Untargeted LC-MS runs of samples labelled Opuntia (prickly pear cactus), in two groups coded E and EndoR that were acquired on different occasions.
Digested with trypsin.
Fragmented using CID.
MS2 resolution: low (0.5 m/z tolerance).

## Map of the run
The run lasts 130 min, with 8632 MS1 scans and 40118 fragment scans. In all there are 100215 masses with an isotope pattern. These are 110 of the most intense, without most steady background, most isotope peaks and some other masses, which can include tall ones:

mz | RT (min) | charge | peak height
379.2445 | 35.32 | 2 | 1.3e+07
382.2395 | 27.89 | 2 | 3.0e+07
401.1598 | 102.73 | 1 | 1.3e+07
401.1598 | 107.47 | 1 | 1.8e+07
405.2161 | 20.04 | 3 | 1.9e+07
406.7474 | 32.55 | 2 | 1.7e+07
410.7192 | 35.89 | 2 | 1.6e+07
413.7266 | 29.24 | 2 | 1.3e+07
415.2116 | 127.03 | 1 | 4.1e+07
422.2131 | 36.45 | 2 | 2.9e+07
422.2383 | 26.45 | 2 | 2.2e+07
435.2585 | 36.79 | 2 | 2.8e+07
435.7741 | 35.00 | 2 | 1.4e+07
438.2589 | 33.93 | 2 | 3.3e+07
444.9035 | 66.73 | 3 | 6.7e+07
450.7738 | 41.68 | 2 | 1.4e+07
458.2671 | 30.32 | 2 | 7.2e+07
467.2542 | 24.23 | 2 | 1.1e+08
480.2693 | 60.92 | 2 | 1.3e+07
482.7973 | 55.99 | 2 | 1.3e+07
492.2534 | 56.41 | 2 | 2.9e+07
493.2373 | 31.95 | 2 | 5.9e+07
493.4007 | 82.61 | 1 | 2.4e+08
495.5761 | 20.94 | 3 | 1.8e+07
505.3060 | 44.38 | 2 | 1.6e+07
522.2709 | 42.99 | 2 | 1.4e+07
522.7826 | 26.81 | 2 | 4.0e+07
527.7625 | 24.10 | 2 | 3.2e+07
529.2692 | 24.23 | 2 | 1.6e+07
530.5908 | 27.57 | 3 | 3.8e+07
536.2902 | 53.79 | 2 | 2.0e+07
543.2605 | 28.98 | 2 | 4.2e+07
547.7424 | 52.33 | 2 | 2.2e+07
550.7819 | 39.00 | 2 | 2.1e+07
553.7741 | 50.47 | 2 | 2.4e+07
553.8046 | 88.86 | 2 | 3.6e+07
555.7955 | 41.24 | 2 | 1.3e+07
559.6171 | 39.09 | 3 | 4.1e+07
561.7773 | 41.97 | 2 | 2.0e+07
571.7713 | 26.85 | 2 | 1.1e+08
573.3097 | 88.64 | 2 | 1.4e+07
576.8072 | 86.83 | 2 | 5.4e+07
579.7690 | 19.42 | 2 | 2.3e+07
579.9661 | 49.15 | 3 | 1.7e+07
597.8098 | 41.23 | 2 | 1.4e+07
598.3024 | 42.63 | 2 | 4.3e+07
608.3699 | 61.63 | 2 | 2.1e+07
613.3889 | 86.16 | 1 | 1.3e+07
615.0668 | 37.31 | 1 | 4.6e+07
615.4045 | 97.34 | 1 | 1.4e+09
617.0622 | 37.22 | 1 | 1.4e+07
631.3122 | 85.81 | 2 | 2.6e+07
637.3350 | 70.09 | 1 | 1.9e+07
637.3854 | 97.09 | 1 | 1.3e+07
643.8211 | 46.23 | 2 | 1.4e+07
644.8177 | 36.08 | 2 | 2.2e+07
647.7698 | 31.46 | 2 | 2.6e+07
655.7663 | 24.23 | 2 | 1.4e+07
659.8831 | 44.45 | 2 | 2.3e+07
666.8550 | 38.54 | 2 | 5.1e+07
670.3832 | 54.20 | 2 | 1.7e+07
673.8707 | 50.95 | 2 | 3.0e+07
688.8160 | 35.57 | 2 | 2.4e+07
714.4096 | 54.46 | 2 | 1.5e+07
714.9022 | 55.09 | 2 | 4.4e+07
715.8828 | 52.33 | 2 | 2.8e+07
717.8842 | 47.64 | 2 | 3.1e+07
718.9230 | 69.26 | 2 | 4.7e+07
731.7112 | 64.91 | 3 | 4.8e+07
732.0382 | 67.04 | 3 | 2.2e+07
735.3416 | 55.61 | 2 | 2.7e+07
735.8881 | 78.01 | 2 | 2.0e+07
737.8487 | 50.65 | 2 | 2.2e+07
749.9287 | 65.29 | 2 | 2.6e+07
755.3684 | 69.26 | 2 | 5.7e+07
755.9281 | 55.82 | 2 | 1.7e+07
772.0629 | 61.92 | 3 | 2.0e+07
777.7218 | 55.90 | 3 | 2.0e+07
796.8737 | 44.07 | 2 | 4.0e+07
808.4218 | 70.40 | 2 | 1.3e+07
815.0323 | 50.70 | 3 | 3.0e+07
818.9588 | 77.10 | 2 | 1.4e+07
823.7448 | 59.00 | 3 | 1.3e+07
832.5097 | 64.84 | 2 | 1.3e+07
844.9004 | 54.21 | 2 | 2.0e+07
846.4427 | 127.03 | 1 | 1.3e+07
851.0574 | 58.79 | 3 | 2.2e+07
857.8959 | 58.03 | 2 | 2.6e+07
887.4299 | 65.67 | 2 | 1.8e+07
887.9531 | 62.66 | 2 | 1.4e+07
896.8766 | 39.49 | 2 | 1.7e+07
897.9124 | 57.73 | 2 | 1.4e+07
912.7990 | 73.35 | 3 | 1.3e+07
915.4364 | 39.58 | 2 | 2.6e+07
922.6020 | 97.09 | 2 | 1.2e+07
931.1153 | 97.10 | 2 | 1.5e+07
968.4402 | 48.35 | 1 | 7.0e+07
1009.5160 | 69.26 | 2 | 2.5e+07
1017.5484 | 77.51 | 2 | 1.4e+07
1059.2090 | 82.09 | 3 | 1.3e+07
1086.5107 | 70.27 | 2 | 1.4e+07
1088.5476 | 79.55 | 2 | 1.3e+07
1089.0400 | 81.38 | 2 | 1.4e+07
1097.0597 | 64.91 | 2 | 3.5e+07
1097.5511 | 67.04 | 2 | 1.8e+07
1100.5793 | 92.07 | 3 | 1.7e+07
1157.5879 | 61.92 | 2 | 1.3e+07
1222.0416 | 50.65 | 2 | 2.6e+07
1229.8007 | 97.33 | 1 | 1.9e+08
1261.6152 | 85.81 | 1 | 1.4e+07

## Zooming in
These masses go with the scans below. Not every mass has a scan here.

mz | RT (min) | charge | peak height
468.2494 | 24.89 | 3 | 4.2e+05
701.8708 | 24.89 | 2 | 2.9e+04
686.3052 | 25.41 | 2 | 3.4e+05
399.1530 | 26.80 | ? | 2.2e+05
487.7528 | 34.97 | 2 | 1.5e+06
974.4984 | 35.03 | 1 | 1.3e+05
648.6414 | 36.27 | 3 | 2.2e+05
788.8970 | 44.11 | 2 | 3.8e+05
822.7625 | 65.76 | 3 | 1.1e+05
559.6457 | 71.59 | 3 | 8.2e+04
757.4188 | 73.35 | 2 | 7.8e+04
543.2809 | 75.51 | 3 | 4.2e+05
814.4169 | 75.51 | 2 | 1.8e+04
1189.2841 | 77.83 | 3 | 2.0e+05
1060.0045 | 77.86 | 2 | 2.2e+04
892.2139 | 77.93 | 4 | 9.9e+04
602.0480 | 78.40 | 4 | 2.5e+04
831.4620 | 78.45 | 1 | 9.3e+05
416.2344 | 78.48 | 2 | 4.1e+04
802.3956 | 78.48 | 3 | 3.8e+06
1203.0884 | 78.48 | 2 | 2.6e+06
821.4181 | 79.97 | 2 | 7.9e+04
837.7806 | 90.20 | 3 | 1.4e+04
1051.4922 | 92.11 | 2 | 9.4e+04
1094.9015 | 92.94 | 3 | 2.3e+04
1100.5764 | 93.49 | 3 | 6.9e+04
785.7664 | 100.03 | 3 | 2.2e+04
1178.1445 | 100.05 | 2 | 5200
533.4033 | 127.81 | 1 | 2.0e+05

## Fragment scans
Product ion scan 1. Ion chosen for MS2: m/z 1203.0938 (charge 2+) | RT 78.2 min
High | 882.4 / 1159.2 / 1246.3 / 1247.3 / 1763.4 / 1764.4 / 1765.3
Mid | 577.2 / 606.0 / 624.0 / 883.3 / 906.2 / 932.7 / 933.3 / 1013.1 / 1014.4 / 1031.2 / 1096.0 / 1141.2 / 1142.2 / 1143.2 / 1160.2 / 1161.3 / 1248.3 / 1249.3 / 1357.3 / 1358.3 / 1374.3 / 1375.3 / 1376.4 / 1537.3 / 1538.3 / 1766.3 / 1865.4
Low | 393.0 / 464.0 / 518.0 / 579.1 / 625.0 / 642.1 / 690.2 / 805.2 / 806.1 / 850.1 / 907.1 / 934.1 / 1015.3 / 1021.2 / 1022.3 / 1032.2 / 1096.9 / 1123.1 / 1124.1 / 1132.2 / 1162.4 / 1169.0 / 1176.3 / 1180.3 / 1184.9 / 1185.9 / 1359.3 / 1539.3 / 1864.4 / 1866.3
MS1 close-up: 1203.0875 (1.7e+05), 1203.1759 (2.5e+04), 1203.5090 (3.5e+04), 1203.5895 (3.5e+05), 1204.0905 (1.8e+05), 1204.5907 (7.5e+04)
Call: LTYYTPEYQPQDTDILAAFR
Estimated confidence: 0.90
Ion assignments: 393.0 y3 | 464.0 y4 | 577.2 y5 | 624.0 b5-H2O | 625.0 b5-H2O M+1 | 642.1 b5 | 690.2 y6 | 805.2 y7 | 850.1 b7-H2O | 882.4 y15²⁺ | 906.2 y8 | 907.1 y8 M+1 | 932.7 y16²⁺ | 1013.1 b8-H2O | 1014.4 y17²⁺ | 1021.2 y9 | 1031.2 b8 | 1032.2 b8 M+1 | 1096.0 y18²⁺ | 1132.2 y10-NH3 | 1141.2 b9-H2O | 1159.2 b9 | 1160.2 b9 M+1 | 1246.3 y11 | 1247.3 y11 M+1 | 1357.3 y12-NH3 | 1358.3 y12-NH3 M+1 | 1374.3 y12 | 1375.3 y12 M+1 | 1537.3 y13 | 1538.3 y13 M+1 | 1763.4 y15 | 1764.4 y15 M+1

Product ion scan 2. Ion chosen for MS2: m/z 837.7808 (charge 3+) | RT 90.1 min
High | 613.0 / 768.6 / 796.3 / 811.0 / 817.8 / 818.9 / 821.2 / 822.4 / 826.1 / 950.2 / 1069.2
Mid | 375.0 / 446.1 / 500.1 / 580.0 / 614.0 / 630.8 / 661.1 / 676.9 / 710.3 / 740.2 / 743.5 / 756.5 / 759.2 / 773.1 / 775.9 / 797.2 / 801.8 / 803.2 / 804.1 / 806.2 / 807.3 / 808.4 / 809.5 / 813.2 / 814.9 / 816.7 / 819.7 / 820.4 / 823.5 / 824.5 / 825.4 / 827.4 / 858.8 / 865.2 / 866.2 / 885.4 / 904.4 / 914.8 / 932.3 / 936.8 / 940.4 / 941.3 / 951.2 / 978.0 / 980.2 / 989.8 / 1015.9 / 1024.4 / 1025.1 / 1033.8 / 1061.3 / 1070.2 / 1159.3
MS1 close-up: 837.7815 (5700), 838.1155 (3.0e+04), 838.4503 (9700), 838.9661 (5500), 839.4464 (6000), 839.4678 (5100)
Call: LEQELPWNLGATPAAFLTLANNK
Estimated confidence: 0.90
Ion assignments: 446.1 y4 | 500.1 b4 | 630.8 y12²⁺ | 676.9 b12²⁺ | 710.3 b6 | 796.3 b15²⁺ | 950.2 y18²⁺ | 1033.8 b19²⁺ | 1069.2 b20²⁺

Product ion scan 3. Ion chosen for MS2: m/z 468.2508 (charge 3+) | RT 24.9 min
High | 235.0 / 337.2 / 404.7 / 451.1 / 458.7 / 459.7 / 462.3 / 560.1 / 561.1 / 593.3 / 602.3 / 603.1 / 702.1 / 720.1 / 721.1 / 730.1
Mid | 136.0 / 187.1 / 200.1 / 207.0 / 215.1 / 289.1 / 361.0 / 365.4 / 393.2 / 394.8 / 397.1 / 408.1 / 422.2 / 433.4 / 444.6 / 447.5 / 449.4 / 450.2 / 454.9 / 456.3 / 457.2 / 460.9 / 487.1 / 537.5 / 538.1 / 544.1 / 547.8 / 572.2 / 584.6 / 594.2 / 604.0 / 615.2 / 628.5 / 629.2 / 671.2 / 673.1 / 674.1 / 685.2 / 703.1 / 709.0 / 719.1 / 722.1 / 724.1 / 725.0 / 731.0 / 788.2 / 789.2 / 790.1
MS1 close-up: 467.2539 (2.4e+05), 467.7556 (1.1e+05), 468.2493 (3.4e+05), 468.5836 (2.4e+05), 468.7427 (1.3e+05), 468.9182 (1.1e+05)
Call: AKESAQDIYHIK
Estimated confidence: 0.99
Ion assignments: 136.0 immonium Y | 337.2 y5²⁺ | 365.4 b7²⁺ | 394.8 y6²⁺ | 397.1 y3 | 422.2 b8²⁺ | 458.7 y7²⁺ | 462.3 prec-H2O³⁺ | 487.1 b5 | 560.1 y4 | 561.1 y4 M+1 | 572.2 b10²⁺ | 602.3 y10²⁺ | 615.2 b6 | 673.1 y5 | 674.1 y5 M+1 | 730.1 b7 | 731.0 b7 M+1 | 788.2 y6 | 789.2 y6 M+1

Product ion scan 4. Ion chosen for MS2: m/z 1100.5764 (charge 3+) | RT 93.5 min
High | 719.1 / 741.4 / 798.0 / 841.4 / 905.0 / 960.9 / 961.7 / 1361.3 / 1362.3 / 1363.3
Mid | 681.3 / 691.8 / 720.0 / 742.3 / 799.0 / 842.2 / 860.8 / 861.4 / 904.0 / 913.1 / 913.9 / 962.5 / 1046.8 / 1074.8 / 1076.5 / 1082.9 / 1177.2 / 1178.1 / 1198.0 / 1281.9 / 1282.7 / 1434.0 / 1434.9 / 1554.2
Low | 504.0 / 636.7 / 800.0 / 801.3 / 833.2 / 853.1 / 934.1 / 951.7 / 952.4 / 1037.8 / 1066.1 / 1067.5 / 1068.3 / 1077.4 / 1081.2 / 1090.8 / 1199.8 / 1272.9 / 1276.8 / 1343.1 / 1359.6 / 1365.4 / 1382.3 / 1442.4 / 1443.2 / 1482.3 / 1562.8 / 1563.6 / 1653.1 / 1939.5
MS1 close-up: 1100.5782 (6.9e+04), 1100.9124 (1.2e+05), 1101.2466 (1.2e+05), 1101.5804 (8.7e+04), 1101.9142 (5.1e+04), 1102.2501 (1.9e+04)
Call: TANEPSAGTQAAVALVLSGSLPSPFTISQTDLR
Estimated confidence: 0.60
Ion assignments: 504.0 y4 | 681.3 y12²⁺ | 691.8 b15²⁺ | 719.1 y6 | 720.0 y6 M+1 | 741.4 b16²⁺ | 798.0 b17²⁺ | 841.4 b18²⁺ | 853.1 y16²⁺ | 860.8 b19-H2O²⁺ | 904.0 b20-H2O²⁺ | 913.1 b20²⁺ | 960.9 b21-H2O²⁺ | 1081.2 b12-H2O | 1177.2 y10 | 1178.1 y10 M+1 | 1281.9 b27-H2O²⁺ | 1361.3 y12 | 1362.3 y12 M+1 | 1365.4 b15-NH3 | 1382.3 b15 | 1434.0 y29-NH3²⁺ or y29-H2O²⁺ | 1442.4 y29²⁺ | 1554.2 b32-H2O²⁺

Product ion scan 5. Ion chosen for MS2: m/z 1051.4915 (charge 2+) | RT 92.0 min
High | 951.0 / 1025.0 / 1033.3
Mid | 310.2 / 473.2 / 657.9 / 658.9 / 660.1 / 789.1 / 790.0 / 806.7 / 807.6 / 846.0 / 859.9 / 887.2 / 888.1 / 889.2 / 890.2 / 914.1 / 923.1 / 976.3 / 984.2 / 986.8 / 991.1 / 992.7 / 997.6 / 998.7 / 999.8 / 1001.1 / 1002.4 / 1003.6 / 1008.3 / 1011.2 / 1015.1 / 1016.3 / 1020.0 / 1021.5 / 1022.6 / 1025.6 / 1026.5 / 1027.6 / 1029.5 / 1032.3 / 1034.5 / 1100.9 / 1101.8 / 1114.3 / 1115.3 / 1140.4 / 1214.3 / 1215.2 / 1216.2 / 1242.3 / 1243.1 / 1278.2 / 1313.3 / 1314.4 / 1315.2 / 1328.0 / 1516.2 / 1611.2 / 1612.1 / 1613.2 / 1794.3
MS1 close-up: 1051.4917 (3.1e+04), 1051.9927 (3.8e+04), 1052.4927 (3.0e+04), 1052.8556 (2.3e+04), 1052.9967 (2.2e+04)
Call: (-17.03)-QMSC(+57.02)PAMAQLLSNTLYYK
Estimated confidence: 0.99
Ion assignments: 310.2 y2 | 473.2 y3 | 657.9 b6 | 789.1 b7 | 806.7 y14²⁺ | 859.9 b8 | 888.1 y7 | 984.2 y8-NH3 | 1001.1 y8 | 1114.3 y9 | 1214.3 b11 | 1215.2 b11 M+1 | 1242.3 y10 | 1243.1 y10 M+1 | 1313.3 y11 | 1314.4 y11 M+1

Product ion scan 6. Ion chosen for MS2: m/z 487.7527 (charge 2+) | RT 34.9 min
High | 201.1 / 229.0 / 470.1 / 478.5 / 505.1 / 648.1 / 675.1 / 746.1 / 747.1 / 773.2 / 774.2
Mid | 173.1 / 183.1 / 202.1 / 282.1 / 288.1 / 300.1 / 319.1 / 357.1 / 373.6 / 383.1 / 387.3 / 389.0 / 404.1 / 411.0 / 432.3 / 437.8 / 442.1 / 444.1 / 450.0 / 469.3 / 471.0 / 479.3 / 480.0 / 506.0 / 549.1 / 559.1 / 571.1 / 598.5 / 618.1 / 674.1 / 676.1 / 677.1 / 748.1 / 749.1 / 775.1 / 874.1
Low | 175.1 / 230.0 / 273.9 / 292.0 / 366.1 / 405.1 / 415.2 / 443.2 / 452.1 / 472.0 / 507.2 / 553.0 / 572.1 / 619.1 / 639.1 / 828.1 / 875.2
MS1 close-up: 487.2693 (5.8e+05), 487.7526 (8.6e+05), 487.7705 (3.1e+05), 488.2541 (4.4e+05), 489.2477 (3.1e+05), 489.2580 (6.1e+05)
Call: DIAGLTPC(+57.02)K
Estimated confidence: 0.99
Ion assignments: 201.1 a2 | 229.0 b2 | 282.1 b3-H2O | 300.1 b3 | 357.1 b4 | 373.6 y7²⁺ | 404.1 y3 | 405.1 y3 M+1 | 452.1 b5-H2O | 470.1 b5 | 471.0 b5 M+1 | 478.5 prec-H2O²⁺ | 505.1 y4 | 506.0 y4 M+1 | 553.0 b6-H2O | 571.1 b6 | 572.1 b6 M+1 | 618.1 y5 | 619.1 y5 M+1 | 675.1 y6 | 676.1 y6 M+1 | 746.1 y7 | 747.1 y7 M+1 | 828.1 b8

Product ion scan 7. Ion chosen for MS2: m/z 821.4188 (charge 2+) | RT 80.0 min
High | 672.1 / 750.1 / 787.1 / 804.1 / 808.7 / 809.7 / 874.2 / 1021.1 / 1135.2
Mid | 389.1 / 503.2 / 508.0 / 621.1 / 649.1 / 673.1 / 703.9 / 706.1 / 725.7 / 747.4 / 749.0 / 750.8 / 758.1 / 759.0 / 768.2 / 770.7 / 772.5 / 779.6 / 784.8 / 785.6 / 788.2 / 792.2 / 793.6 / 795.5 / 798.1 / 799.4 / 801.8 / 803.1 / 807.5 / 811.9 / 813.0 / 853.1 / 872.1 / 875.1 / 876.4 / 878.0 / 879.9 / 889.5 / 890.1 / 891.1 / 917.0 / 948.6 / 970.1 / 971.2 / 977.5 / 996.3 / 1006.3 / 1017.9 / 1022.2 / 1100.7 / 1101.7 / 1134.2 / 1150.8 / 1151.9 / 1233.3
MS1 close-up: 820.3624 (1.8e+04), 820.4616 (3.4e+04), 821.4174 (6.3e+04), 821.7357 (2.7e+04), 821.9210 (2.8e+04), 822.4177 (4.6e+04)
Call: GFGFVLFSDPSVVDR
Estimated confidence: 0.99
Ion assignments: 508.0 b5 | 621.1 b6 | 672.1 y6 | 768.2 b7 | 787.1 y7 | 788.2 y7 M+1 | 874.2 y8 | 875.1 y8 M+1 | 1021.1 y9 | 1022.2 y9 M+1 | 1134.2 y10 | 1233.3 y11

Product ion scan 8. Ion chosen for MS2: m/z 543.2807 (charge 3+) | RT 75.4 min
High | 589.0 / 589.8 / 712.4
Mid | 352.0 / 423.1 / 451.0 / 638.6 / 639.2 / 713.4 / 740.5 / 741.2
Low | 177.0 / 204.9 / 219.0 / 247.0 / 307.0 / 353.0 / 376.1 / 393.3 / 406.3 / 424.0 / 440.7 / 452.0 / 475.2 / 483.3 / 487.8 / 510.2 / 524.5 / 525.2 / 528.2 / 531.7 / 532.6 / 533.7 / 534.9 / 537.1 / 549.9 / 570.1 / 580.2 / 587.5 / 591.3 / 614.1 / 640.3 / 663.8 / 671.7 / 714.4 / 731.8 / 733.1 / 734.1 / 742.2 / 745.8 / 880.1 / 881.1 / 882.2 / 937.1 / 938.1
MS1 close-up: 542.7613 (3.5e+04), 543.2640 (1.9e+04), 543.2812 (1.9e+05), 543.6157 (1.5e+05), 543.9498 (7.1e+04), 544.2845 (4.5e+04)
Call: FGFVPDLTHYLYR
Estimated confidence: 0.99
Ion assignments: 177.0 a2 | 204.9 b2 | 352.0 b3 | 353.0 b3 M+1 | 423.1 a4 | 451.0 y3 or b4 | 483.3 y7²⁺ | 589.0 y9²⁺ or b10²⁺ | 639.2 y10²⁺ | 712.4 y11²⁺ | 741.2 y12²⁺

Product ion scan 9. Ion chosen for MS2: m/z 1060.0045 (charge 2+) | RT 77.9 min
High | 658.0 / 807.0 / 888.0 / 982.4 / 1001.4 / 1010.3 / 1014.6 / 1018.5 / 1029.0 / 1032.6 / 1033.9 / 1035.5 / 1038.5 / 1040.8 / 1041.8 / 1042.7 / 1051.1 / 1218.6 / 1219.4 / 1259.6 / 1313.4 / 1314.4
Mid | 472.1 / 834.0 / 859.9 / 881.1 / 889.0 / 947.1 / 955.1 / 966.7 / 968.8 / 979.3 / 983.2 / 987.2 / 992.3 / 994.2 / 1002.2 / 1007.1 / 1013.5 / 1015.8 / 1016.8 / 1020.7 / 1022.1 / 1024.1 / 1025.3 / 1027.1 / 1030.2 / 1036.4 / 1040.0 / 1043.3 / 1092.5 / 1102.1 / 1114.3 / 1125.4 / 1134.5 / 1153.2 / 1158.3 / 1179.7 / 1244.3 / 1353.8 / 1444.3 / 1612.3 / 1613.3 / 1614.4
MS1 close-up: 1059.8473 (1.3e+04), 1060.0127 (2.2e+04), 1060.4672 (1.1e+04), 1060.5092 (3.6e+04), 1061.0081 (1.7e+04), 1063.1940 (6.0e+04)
Compared with scan 5, this peptide measures about 17.03 Da heavier. Shared peaks include that scan's y7, y8, y9, y11 and y14²⁺.
Call: QMSC(+57.02)PAMAQLLSNTLYYK
Estimated confidence: 0.90
Ion assignments: 658.0 b6-NH3 | 807.0 y14²⁺ | 859.9 b8-NH3 | 888.0 y7 | 889.0 y7 M+1 | 987.2 b9-H2O | 1001.4 y8 | 1002.2 y8 M+1 | 1051.1 prec-H2O²⁺ | 1114.3 y9 | 1313.4 y11 | 1314.4 y11 M+1 | 1444.3 y12

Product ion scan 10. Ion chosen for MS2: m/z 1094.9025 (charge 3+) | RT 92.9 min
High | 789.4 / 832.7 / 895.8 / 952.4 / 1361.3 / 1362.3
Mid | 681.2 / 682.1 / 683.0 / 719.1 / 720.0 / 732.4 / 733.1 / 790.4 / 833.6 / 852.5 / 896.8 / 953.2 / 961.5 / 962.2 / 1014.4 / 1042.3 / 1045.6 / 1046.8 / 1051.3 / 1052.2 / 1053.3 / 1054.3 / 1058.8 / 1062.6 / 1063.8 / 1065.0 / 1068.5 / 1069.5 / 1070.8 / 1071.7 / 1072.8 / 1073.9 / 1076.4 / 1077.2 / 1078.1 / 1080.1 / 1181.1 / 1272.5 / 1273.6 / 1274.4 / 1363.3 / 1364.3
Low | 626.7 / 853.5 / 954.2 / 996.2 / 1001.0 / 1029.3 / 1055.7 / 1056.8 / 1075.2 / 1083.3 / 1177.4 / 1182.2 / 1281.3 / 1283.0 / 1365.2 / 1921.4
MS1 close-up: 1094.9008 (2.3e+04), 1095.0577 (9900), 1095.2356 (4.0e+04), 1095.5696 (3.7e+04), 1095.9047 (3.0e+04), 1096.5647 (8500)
Call: TAN(-17.03)EPSAGTQAAVALVLSGSLPSPFTISQTDLR
Estimated confidence: 0.25
Alternatives: TANEPSAGTQ(-17.03)AAVALVLSGSLPSPFTISQTDLR, 0.10
The doubt is over which residue is modified.
Ion assignments (first sequence): 626.7 b14²⁺ | 681.2 y12²⁺ | 719.1 y6 | 720.0 y6 M+1 | 733.1 b16²⁺ | 789.4 b17²⁺ | 832.7 b18²⁺ | 852.5 b19-H2O²⁺ | 895.8 b20-H2O²⁺ | 952.4 b21-H2O²⁺ | 961.5 b21²⁺ | 1001.0 b22-H2O²⁺ | 1051.3 y20²⁺ | 1054.3 a12 | 1177.4 y10 | 1181.1 b13 | 1182.2 b13 M+1 | 1273.6 b27-H2O²⁺ | 1283.0 b27²⁺ | 1361.3 y12 | 1362.3 y12 M+1

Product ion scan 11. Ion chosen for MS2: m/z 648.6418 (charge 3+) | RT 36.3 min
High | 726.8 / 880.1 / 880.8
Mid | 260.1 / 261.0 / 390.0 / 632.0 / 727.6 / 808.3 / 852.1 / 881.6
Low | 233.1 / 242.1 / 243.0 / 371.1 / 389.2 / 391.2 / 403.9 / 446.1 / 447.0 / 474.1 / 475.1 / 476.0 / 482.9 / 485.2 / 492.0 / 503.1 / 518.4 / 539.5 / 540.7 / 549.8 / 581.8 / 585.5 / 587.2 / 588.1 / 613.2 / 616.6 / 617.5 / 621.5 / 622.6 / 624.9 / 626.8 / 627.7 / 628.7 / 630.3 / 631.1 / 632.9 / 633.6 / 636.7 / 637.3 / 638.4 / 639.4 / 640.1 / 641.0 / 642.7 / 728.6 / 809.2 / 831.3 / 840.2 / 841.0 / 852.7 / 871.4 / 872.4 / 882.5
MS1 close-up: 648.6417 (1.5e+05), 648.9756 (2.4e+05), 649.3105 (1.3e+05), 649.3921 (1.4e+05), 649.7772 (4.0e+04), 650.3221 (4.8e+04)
Call: ALGSYPQFGTSGSSDDAKR
Estimated confidence: 0.90
Ion assignments: 242.1 b3 | 390.0 y7²⁺ | 726.8 y14²⁺ | 808.3 y15²⁺ | 852.1 y16²⁺ | 880.8 y17²⁺

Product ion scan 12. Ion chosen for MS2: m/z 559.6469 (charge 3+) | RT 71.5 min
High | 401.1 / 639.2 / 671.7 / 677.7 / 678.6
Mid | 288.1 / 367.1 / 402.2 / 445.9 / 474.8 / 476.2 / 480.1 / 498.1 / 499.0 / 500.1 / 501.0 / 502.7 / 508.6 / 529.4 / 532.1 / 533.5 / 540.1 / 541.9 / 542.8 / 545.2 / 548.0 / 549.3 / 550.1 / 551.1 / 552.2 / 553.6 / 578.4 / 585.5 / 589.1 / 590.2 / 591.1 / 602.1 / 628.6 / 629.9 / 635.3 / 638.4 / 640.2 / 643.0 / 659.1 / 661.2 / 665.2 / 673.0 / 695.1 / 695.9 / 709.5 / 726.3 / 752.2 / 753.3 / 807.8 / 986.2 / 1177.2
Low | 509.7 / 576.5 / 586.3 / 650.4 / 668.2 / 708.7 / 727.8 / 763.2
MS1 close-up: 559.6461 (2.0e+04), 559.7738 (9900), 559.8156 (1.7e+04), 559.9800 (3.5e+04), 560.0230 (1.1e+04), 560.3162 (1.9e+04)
Call: ISLALYDDTGAGVLIR
Estimated confidence: 0.60
Ion assignments: 288.1 y2 | 367.1 b4-H2O | 401.1 y3 | 402.2 y3 M+1 | 480.1 b5-H2O | 498.1 b5 | 500.1 y4 | 508.6 y10²⁺ | 553.6 prec-H2O³⁺ | 589.1 b12²⁺ | 590.2 y11²⁺ | 639.2 b13²⁺ | 661.2 b6 | 668.2 y7-NH3 | 695.1 b14²⁺ | 752.2 b15²⁺

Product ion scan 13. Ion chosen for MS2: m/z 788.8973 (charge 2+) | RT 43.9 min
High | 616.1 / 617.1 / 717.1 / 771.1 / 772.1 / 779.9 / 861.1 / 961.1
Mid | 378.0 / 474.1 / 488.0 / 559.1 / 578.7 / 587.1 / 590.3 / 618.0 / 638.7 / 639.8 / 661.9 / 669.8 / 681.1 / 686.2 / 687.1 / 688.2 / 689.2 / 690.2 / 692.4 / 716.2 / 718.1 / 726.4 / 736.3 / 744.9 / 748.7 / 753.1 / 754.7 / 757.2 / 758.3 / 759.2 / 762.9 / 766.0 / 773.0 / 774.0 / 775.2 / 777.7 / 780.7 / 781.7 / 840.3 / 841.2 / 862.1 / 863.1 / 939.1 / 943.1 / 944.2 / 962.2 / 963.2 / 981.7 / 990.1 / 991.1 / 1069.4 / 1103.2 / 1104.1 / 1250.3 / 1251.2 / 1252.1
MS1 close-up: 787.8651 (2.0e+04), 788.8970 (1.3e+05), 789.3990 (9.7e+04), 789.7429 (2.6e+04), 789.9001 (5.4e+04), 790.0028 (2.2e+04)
Call: VVGAFLESGTPEENK
Estimated confidence: 0.99
Ion assignments: 474.1 b5 | 559.1 a6 | 587.1 b6 | 616.1 y5 | 617.1 y5 M+1 | 716.2 b7 | 717.1 y6 | 718.1 y6 M+1 | 774.0 y7 | 779.9 prec-H2O²⁺ | 861.1 y8 | 862.1 y8 M+1 | 961.1 b10 | 962.2 b10 M+1 | 990.1 y9 | 1103.2 y10 | 1104.1 y10 M+1 | 1250.3 y11 | 1251.2 y11 M+1

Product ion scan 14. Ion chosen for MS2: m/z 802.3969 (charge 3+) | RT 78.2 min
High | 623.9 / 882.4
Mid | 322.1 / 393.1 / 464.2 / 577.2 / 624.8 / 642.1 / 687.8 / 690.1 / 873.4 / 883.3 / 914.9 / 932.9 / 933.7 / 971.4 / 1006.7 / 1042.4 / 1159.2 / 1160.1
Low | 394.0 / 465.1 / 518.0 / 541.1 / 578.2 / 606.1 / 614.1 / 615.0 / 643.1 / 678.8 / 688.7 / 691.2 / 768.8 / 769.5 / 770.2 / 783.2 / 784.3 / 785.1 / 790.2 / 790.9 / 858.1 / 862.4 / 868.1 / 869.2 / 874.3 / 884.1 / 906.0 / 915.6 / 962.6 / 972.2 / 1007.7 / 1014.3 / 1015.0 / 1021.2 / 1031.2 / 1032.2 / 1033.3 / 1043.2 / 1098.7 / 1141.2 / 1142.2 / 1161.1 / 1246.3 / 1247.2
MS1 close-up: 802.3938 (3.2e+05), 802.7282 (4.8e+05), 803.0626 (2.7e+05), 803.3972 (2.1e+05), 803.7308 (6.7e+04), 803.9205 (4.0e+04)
Same neutral mass as scan 1, in a different charge state and at about the same time. Recurring here: scan 1's b9, y3, y4, y5, y6, y9, y15²⁺ and y16²⁺.
Call: LTYYTPEYQPQDTDILAAFR
Estimated confidence: 0.99
Ion assignments: 322.1 y2 | 393.1 y3 | 394.0 y3 M+1 | 464.2 y4 | 465.1 y4 M+1 | 541.1 b4 | 577.2 y5 | 578.2 y5 M+1 | 623.9 y11²⁺ | 642.1 b5 | 643.1 b5 M+1 | 687.8 y12²⁺ | 690.1 y6 | 691.2 y6 M+1 | 769.5 y13²⁺ | 868.1 b7 | 873.4 y15-H2O²⁺ | 882.4 y15²⁺ | 914.9 b15²⁺ | 932.9 y16²⁺ | 971.4 b16²⁺ | 1006.7 b17²⁺ | 1021.2 y9 | 1031.2 b8 | 1042.4 b18²⁺ | 1159.2 b9

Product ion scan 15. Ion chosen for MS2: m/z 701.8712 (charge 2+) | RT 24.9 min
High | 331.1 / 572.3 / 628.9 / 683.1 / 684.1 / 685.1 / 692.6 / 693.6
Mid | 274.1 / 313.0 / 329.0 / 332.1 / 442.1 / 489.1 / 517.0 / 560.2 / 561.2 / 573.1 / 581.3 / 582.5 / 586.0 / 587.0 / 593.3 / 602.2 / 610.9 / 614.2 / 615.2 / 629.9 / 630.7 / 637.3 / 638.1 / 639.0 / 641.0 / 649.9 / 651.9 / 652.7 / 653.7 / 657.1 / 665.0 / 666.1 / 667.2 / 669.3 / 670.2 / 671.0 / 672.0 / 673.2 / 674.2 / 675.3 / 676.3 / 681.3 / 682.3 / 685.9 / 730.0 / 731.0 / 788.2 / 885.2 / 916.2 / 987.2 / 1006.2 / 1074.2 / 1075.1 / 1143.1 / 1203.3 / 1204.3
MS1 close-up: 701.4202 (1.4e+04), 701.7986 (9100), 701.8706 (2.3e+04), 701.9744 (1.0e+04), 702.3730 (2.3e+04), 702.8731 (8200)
The same neutral mass as scan 3, in a different charge state and at about the same time. Shared peaks include scan 3's b6, b7, b10²⁺, y4, y5, y6 and y10²⁺.
Call: AKESAQDIYHIK
Estimated confidence: 0.99
Ion assignments: 329.0 b3 | 560.2 y4 | 561.2 y4 M+1 | 572.3 b10²⁺ | 602.2 y10²⁺ | 615.2 b6 | 628.9 b11²⁺ | 666.1 y11²⁺ | 673.2 y5 | 692.6 prec-H2O²⁺ | 730.0 b7 | 731.0 b7 M+1 | 788.2 y6 | 916.2 y7 | 987.2 y8 | 1006.2 b9 | 1074.2 y9 | 1075.1 y9 M+1 | 1143.1 b10 | 1203.3 y10 | 1204.3 y10 M+1

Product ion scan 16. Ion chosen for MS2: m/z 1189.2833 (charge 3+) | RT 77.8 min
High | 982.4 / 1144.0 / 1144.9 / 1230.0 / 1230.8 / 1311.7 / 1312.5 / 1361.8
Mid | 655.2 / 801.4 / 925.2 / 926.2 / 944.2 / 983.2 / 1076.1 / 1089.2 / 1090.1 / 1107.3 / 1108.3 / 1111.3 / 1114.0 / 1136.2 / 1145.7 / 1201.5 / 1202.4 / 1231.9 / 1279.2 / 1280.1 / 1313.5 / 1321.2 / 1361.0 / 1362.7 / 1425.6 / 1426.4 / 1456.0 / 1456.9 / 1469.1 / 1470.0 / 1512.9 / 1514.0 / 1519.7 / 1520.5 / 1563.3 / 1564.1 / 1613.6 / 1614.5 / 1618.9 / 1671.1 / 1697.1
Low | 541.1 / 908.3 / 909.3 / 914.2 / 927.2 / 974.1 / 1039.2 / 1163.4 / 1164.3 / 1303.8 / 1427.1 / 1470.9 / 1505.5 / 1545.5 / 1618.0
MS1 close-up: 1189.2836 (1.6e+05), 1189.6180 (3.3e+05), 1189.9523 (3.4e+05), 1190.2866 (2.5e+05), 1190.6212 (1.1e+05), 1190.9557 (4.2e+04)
Call: ILLTSTSEVYGDPLIHPQPETYWGNVNPIGVR
Estimated confidence: 0.99
Ion assignments: 541.1 y5 | 655.2 y6 | 801.4 y14²⁺ or y21³⁺ | 914.2 y16²⁺ | 982.4 y17²⁺ | 1039.2 y18²⁺ | 1114.0 y30³⁺ | 1144.0 y20²⁺ | 1201.5 y21²⁺ | 1230.0 y22²⁺ | 1311.7 y23²⁺ | 1321.2 b23²⁺ | 1361.0 y24²⁺ | 1425.6 y25²⁺ | 1469.1 y26²⁺ | 1519.7 y27²⁺ | 1563.3 y28²⁺ | 1613.6 y29²⁺

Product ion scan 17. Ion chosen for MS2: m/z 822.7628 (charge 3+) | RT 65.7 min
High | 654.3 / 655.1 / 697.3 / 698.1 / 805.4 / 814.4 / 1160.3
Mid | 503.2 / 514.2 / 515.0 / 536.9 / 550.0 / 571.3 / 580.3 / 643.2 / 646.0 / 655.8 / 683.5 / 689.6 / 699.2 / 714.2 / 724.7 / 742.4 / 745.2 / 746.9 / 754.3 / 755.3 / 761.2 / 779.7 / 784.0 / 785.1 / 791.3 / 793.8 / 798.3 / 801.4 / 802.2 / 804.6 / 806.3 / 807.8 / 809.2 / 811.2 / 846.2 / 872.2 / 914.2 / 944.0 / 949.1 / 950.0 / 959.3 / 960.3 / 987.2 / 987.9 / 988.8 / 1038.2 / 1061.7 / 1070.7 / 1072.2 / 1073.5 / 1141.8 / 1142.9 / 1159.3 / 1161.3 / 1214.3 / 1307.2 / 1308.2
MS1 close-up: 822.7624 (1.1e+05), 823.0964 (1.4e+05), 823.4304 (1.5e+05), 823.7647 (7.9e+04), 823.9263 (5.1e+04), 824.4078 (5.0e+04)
Call: IAAAPSHVVILSPNNFDEVVMDK
Estimated confidence: 0.90
Ion assignments: 536.9 b11²⁺ | 580.3 b12²⁺ | 654.3 y11²⁺ | 698.1 y12²⁺ | 754.3 y13²⁺ | 811.2 y14²⁺ | 846.2 b9 | 959.3 b10 | 960.3 b10 M+1 | 987.9 b19²⁺ | 1072.2 b11 | 1159.3 b12 | 1160.3 b22²⁺ | 1307.2 y11

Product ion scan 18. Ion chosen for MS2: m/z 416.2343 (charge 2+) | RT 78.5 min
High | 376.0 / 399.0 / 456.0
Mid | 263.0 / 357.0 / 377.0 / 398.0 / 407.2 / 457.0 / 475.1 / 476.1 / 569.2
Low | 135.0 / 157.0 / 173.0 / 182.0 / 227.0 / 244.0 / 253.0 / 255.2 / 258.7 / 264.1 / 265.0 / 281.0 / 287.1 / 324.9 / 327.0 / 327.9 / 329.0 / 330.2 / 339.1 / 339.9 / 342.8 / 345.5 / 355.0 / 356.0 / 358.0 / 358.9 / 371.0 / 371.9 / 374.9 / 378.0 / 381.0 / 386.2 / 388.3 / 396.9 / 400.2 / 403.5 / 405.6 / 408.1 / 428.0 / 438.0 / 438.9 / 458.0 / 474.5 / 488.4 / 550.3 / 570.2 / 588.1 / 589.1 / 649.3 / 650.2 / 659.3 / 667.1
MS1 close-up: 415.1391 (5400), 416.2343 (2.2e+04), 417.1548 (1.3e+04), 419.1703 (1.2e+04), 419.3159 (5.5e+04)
Call: GDAIVLPF
Estimated confidence: 0.98
Ion assignments: 263.0 y2 | 339.1 b4-H2O | 357.0 b4 | 376.0 y3 | 377.0 y3 M+1 | 407.2 prec-H2O²⁺ | 438.0 b5-H2O | 438.9 b5-H2O M+1 | 456.0 b5 | 457.0 b5 M+1 | 475.1 y4 | 476.1 y4 M+1 | 569.2 b6 | 588.1 y5 | 589.1 y5 M+1 | 659.3 y6

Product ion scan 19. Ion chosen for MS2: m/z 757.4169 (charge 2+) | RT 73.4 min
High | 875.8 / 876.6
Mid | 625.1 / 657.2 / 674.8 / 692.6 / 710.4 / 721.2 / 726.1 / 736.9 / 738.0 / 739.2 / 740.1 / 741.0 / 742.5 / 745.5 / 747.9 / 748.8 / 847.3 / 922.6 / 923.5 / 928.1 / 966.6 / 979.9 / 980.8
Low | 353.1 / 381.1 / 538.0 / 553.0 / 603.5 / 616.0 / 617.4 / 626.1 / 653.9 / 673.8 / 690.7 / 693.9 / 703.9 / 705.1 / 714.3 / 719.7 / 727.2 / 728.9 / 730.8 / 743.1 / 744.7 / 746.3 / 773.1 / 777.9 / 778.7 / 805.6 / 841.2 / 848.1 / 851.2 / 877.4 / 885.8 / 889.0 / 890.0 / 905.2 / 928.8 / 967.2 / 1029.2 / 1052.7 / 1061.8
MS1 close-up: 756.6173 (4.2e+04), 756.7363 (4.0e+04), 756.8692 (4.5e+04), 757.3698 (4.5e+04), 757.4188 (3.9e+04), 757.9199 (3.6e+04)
Call: LLASYDILSYSLR
Estimated confidence: 0.90
Ion assignments: 538.0 y4 | 625.1 y5 | 721.2 y6-NH3 | 851.2 y7 | 966.6 y8

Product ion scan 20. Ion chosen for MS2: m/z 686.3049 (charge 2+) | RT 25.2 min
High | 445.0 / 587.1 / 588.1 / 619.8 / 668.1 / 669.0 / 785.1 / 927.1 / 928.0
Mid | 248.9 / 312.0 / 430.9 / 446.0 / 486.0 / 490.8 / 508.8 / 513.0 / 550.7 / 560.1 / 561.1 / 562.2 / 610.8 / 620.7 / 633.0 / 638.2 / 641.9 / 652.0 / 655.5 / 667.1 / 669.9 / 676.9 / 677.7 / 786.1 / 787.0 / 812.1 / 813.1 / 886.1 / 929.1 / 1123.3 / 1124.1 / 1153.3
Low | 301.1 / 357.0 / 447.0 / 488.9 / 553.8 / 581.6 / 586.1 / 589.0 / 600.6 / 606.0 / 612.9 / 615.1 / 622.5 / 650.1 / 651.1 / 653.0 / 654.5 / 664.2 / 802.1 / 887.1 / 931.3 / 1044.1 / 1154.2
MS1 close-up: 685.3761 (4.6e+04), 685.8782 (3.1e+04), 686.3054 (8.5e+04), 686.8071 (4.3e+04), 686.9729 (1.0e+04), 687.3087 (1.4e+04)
Call: RAEETPQDPVDD
Estimated confidence: 0.99
Ion assignments: 248.9 y2 | 357.0 b3 | 445.0 y4 | 446.0 y4 M+1 | 486.0 b4 | 560.1 y5 | 561.1 y5 M+1 | 562.2 b10²⁺ | 587.1 b5 | 588.1 b5 M+1 | 619.8 b11²⁺ | 667.1 b6-NH3 | 676.9 prec-H2O²⁺ | 785.1 y7 | 786.1 y7 M+1 | 812.1 b7 | 813.1 b7 M+1 | 886.1 y8 | 927.1 b8 | 928.0 b8 M+1 | 1123.3 b10 | 1124.1 b10 M+1

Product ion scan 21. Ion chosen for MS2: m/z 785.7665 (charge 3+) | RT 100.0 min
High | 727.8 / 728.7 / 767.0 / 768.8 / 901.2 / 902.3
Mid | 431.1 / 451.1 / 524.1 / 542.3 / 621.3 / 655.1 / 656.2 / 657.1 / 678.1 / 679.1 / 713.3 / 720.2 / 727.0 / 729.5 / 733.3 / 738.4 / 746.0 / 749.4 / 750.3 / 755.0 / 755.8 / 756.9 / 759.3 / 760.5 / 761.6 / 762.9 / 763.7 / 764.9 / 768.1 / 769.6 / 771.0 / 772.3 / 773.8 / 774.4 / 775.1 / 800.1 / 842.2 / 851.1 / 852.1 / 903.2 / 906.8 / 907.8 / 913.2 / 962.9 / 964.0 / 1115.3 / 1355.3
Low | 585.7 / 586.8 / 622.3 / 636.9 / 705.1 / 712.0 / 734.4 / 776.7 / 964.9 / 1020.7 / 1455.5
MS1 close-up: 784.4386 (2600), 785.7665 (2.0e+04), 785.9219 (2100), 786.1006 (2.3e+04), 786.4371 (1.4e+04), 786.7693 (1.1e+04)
Call: ELDALLSDEALANVPFLILGNK
Estimated confidence: 0.90
Ion assignments: 431.1 y4 | 451.1 y8²⁺ | 524.1 b5-H2O | 585.7 b11²⁺ | 621.3 b12²⁺ | 655.1 b6 | 678.1 b13²⁺ | 727.8 b14²⁺ | 767.0 b15-H2O²⁺ | 776.7 b15²⁺ | 851.1 y16²⁺ | 901.2 y8 | 902.3 y8 M+1 | 907.8 y17²⁺ | 962.9 b18²⁺ | 964.0 y18²⁺ | 1355.3 b13

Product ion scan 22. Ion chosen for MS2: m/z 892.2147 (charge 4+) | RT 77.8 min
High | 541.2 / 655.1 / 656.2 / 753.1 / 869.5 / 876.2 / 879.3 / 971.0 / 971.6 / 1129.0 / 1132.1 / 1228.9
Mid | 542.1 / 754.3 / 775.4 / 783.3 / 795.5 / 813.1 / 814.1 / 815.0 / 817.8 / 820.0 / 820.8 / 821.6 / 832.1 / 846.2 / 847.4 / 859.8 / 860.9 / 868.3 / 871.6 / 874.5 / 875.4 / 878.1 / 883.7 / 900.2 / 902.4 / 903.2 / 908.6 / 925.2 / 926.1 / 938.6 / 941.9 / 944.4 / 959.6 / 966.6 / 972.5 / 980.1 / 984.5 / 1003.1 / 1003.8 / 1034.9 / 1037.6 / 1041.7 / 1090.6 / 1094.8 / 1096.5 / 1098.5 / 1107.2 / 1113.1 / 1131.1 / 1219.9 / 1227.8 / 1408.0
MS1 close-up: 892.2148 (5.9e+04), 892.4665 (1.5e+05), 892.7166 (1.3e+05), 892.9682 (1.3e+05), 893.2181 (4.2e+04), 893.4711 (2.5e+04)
Call: ILLTSTSEVYGDPLIHPQPETYWGNVNPIGVR
Estimated confidence: 0.90
Ion assignments: 541.2 y5 | 655.1 y6 | 753.1 y13²⁺ | 868.3 y8 | 944.4 b9

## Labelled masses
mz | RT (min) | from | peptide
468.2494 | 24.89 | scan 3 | AKESAQDIYHIK
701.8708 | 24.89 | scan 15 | AKESAQDIYHIK
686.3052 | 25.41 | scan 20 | RAEETPQDPVDD
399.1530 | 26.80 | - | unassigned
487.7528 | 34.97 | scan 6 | DIAGLTPC(+57.02)K
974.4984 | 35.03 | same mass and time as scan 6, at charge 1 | DIAGLTPC(+57.02)K
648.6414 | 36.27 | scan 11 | ALGSYPQFGTSGSSDDAKR
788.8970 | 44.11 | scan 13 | VVGAFLESGTPEENK
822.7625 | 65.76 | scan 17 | IAAAPSHVVILSPNNFDEVVMDK
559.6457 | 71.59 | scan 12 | ISLALYDDTGAGVLIR (uncertain)
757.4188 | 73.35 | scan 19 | LLASYDILSYSLR
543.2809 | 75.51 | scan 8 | FGFVPDLTHYLYR
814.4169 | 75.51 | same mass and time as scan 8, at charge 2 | FGFVPDLTHYLYR
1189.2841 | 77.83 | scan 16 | ILLTSTSEVYGDPLIHPQPETYWGNVNPIGVR
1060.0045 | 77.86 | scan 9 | QMSC(+57.02)PAMAQLLSNTLYYK
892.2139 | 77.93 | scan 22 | ILLTSTSEVYGDPLIHPQPETYWGNVNPIGVR
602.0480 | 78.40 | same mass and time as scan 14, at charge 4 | LTYYTPEYQPQDTDILAAFR
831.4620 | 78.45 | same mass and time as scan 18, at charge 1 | GDAIVLPF
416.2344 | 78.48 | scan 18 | GDAIVLPF
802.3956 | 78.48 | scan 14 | LTYYTPEYQPQDTDILAAFR
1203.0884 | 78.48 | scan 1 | LTYYTPEYQPQDTDILAAFR
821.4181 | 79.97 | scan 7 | GFGFVLFSDPSVVDR
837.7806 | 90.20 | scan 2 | LEQELPWNLGATPAAFLTLANNK
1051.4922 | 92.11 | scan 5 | (-17.03)-QMSC(+57.02)PAMAQLLSNTLYYK
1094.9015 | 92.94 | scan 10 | TAN(-17.03)EPSAGTQAAVALVLSGSLPSPFTISQTDLR (only a guess)
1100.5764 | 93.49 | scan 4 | TANEPSAGTQAAVALVLSGSLPSPFTISQTDLR (uncertain)
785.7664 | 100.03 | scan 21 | ELDALLSDEALANVPFLILGNK
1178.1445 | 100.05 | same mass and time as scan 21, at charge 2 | ELDALLSDEALANVPFLILGNK
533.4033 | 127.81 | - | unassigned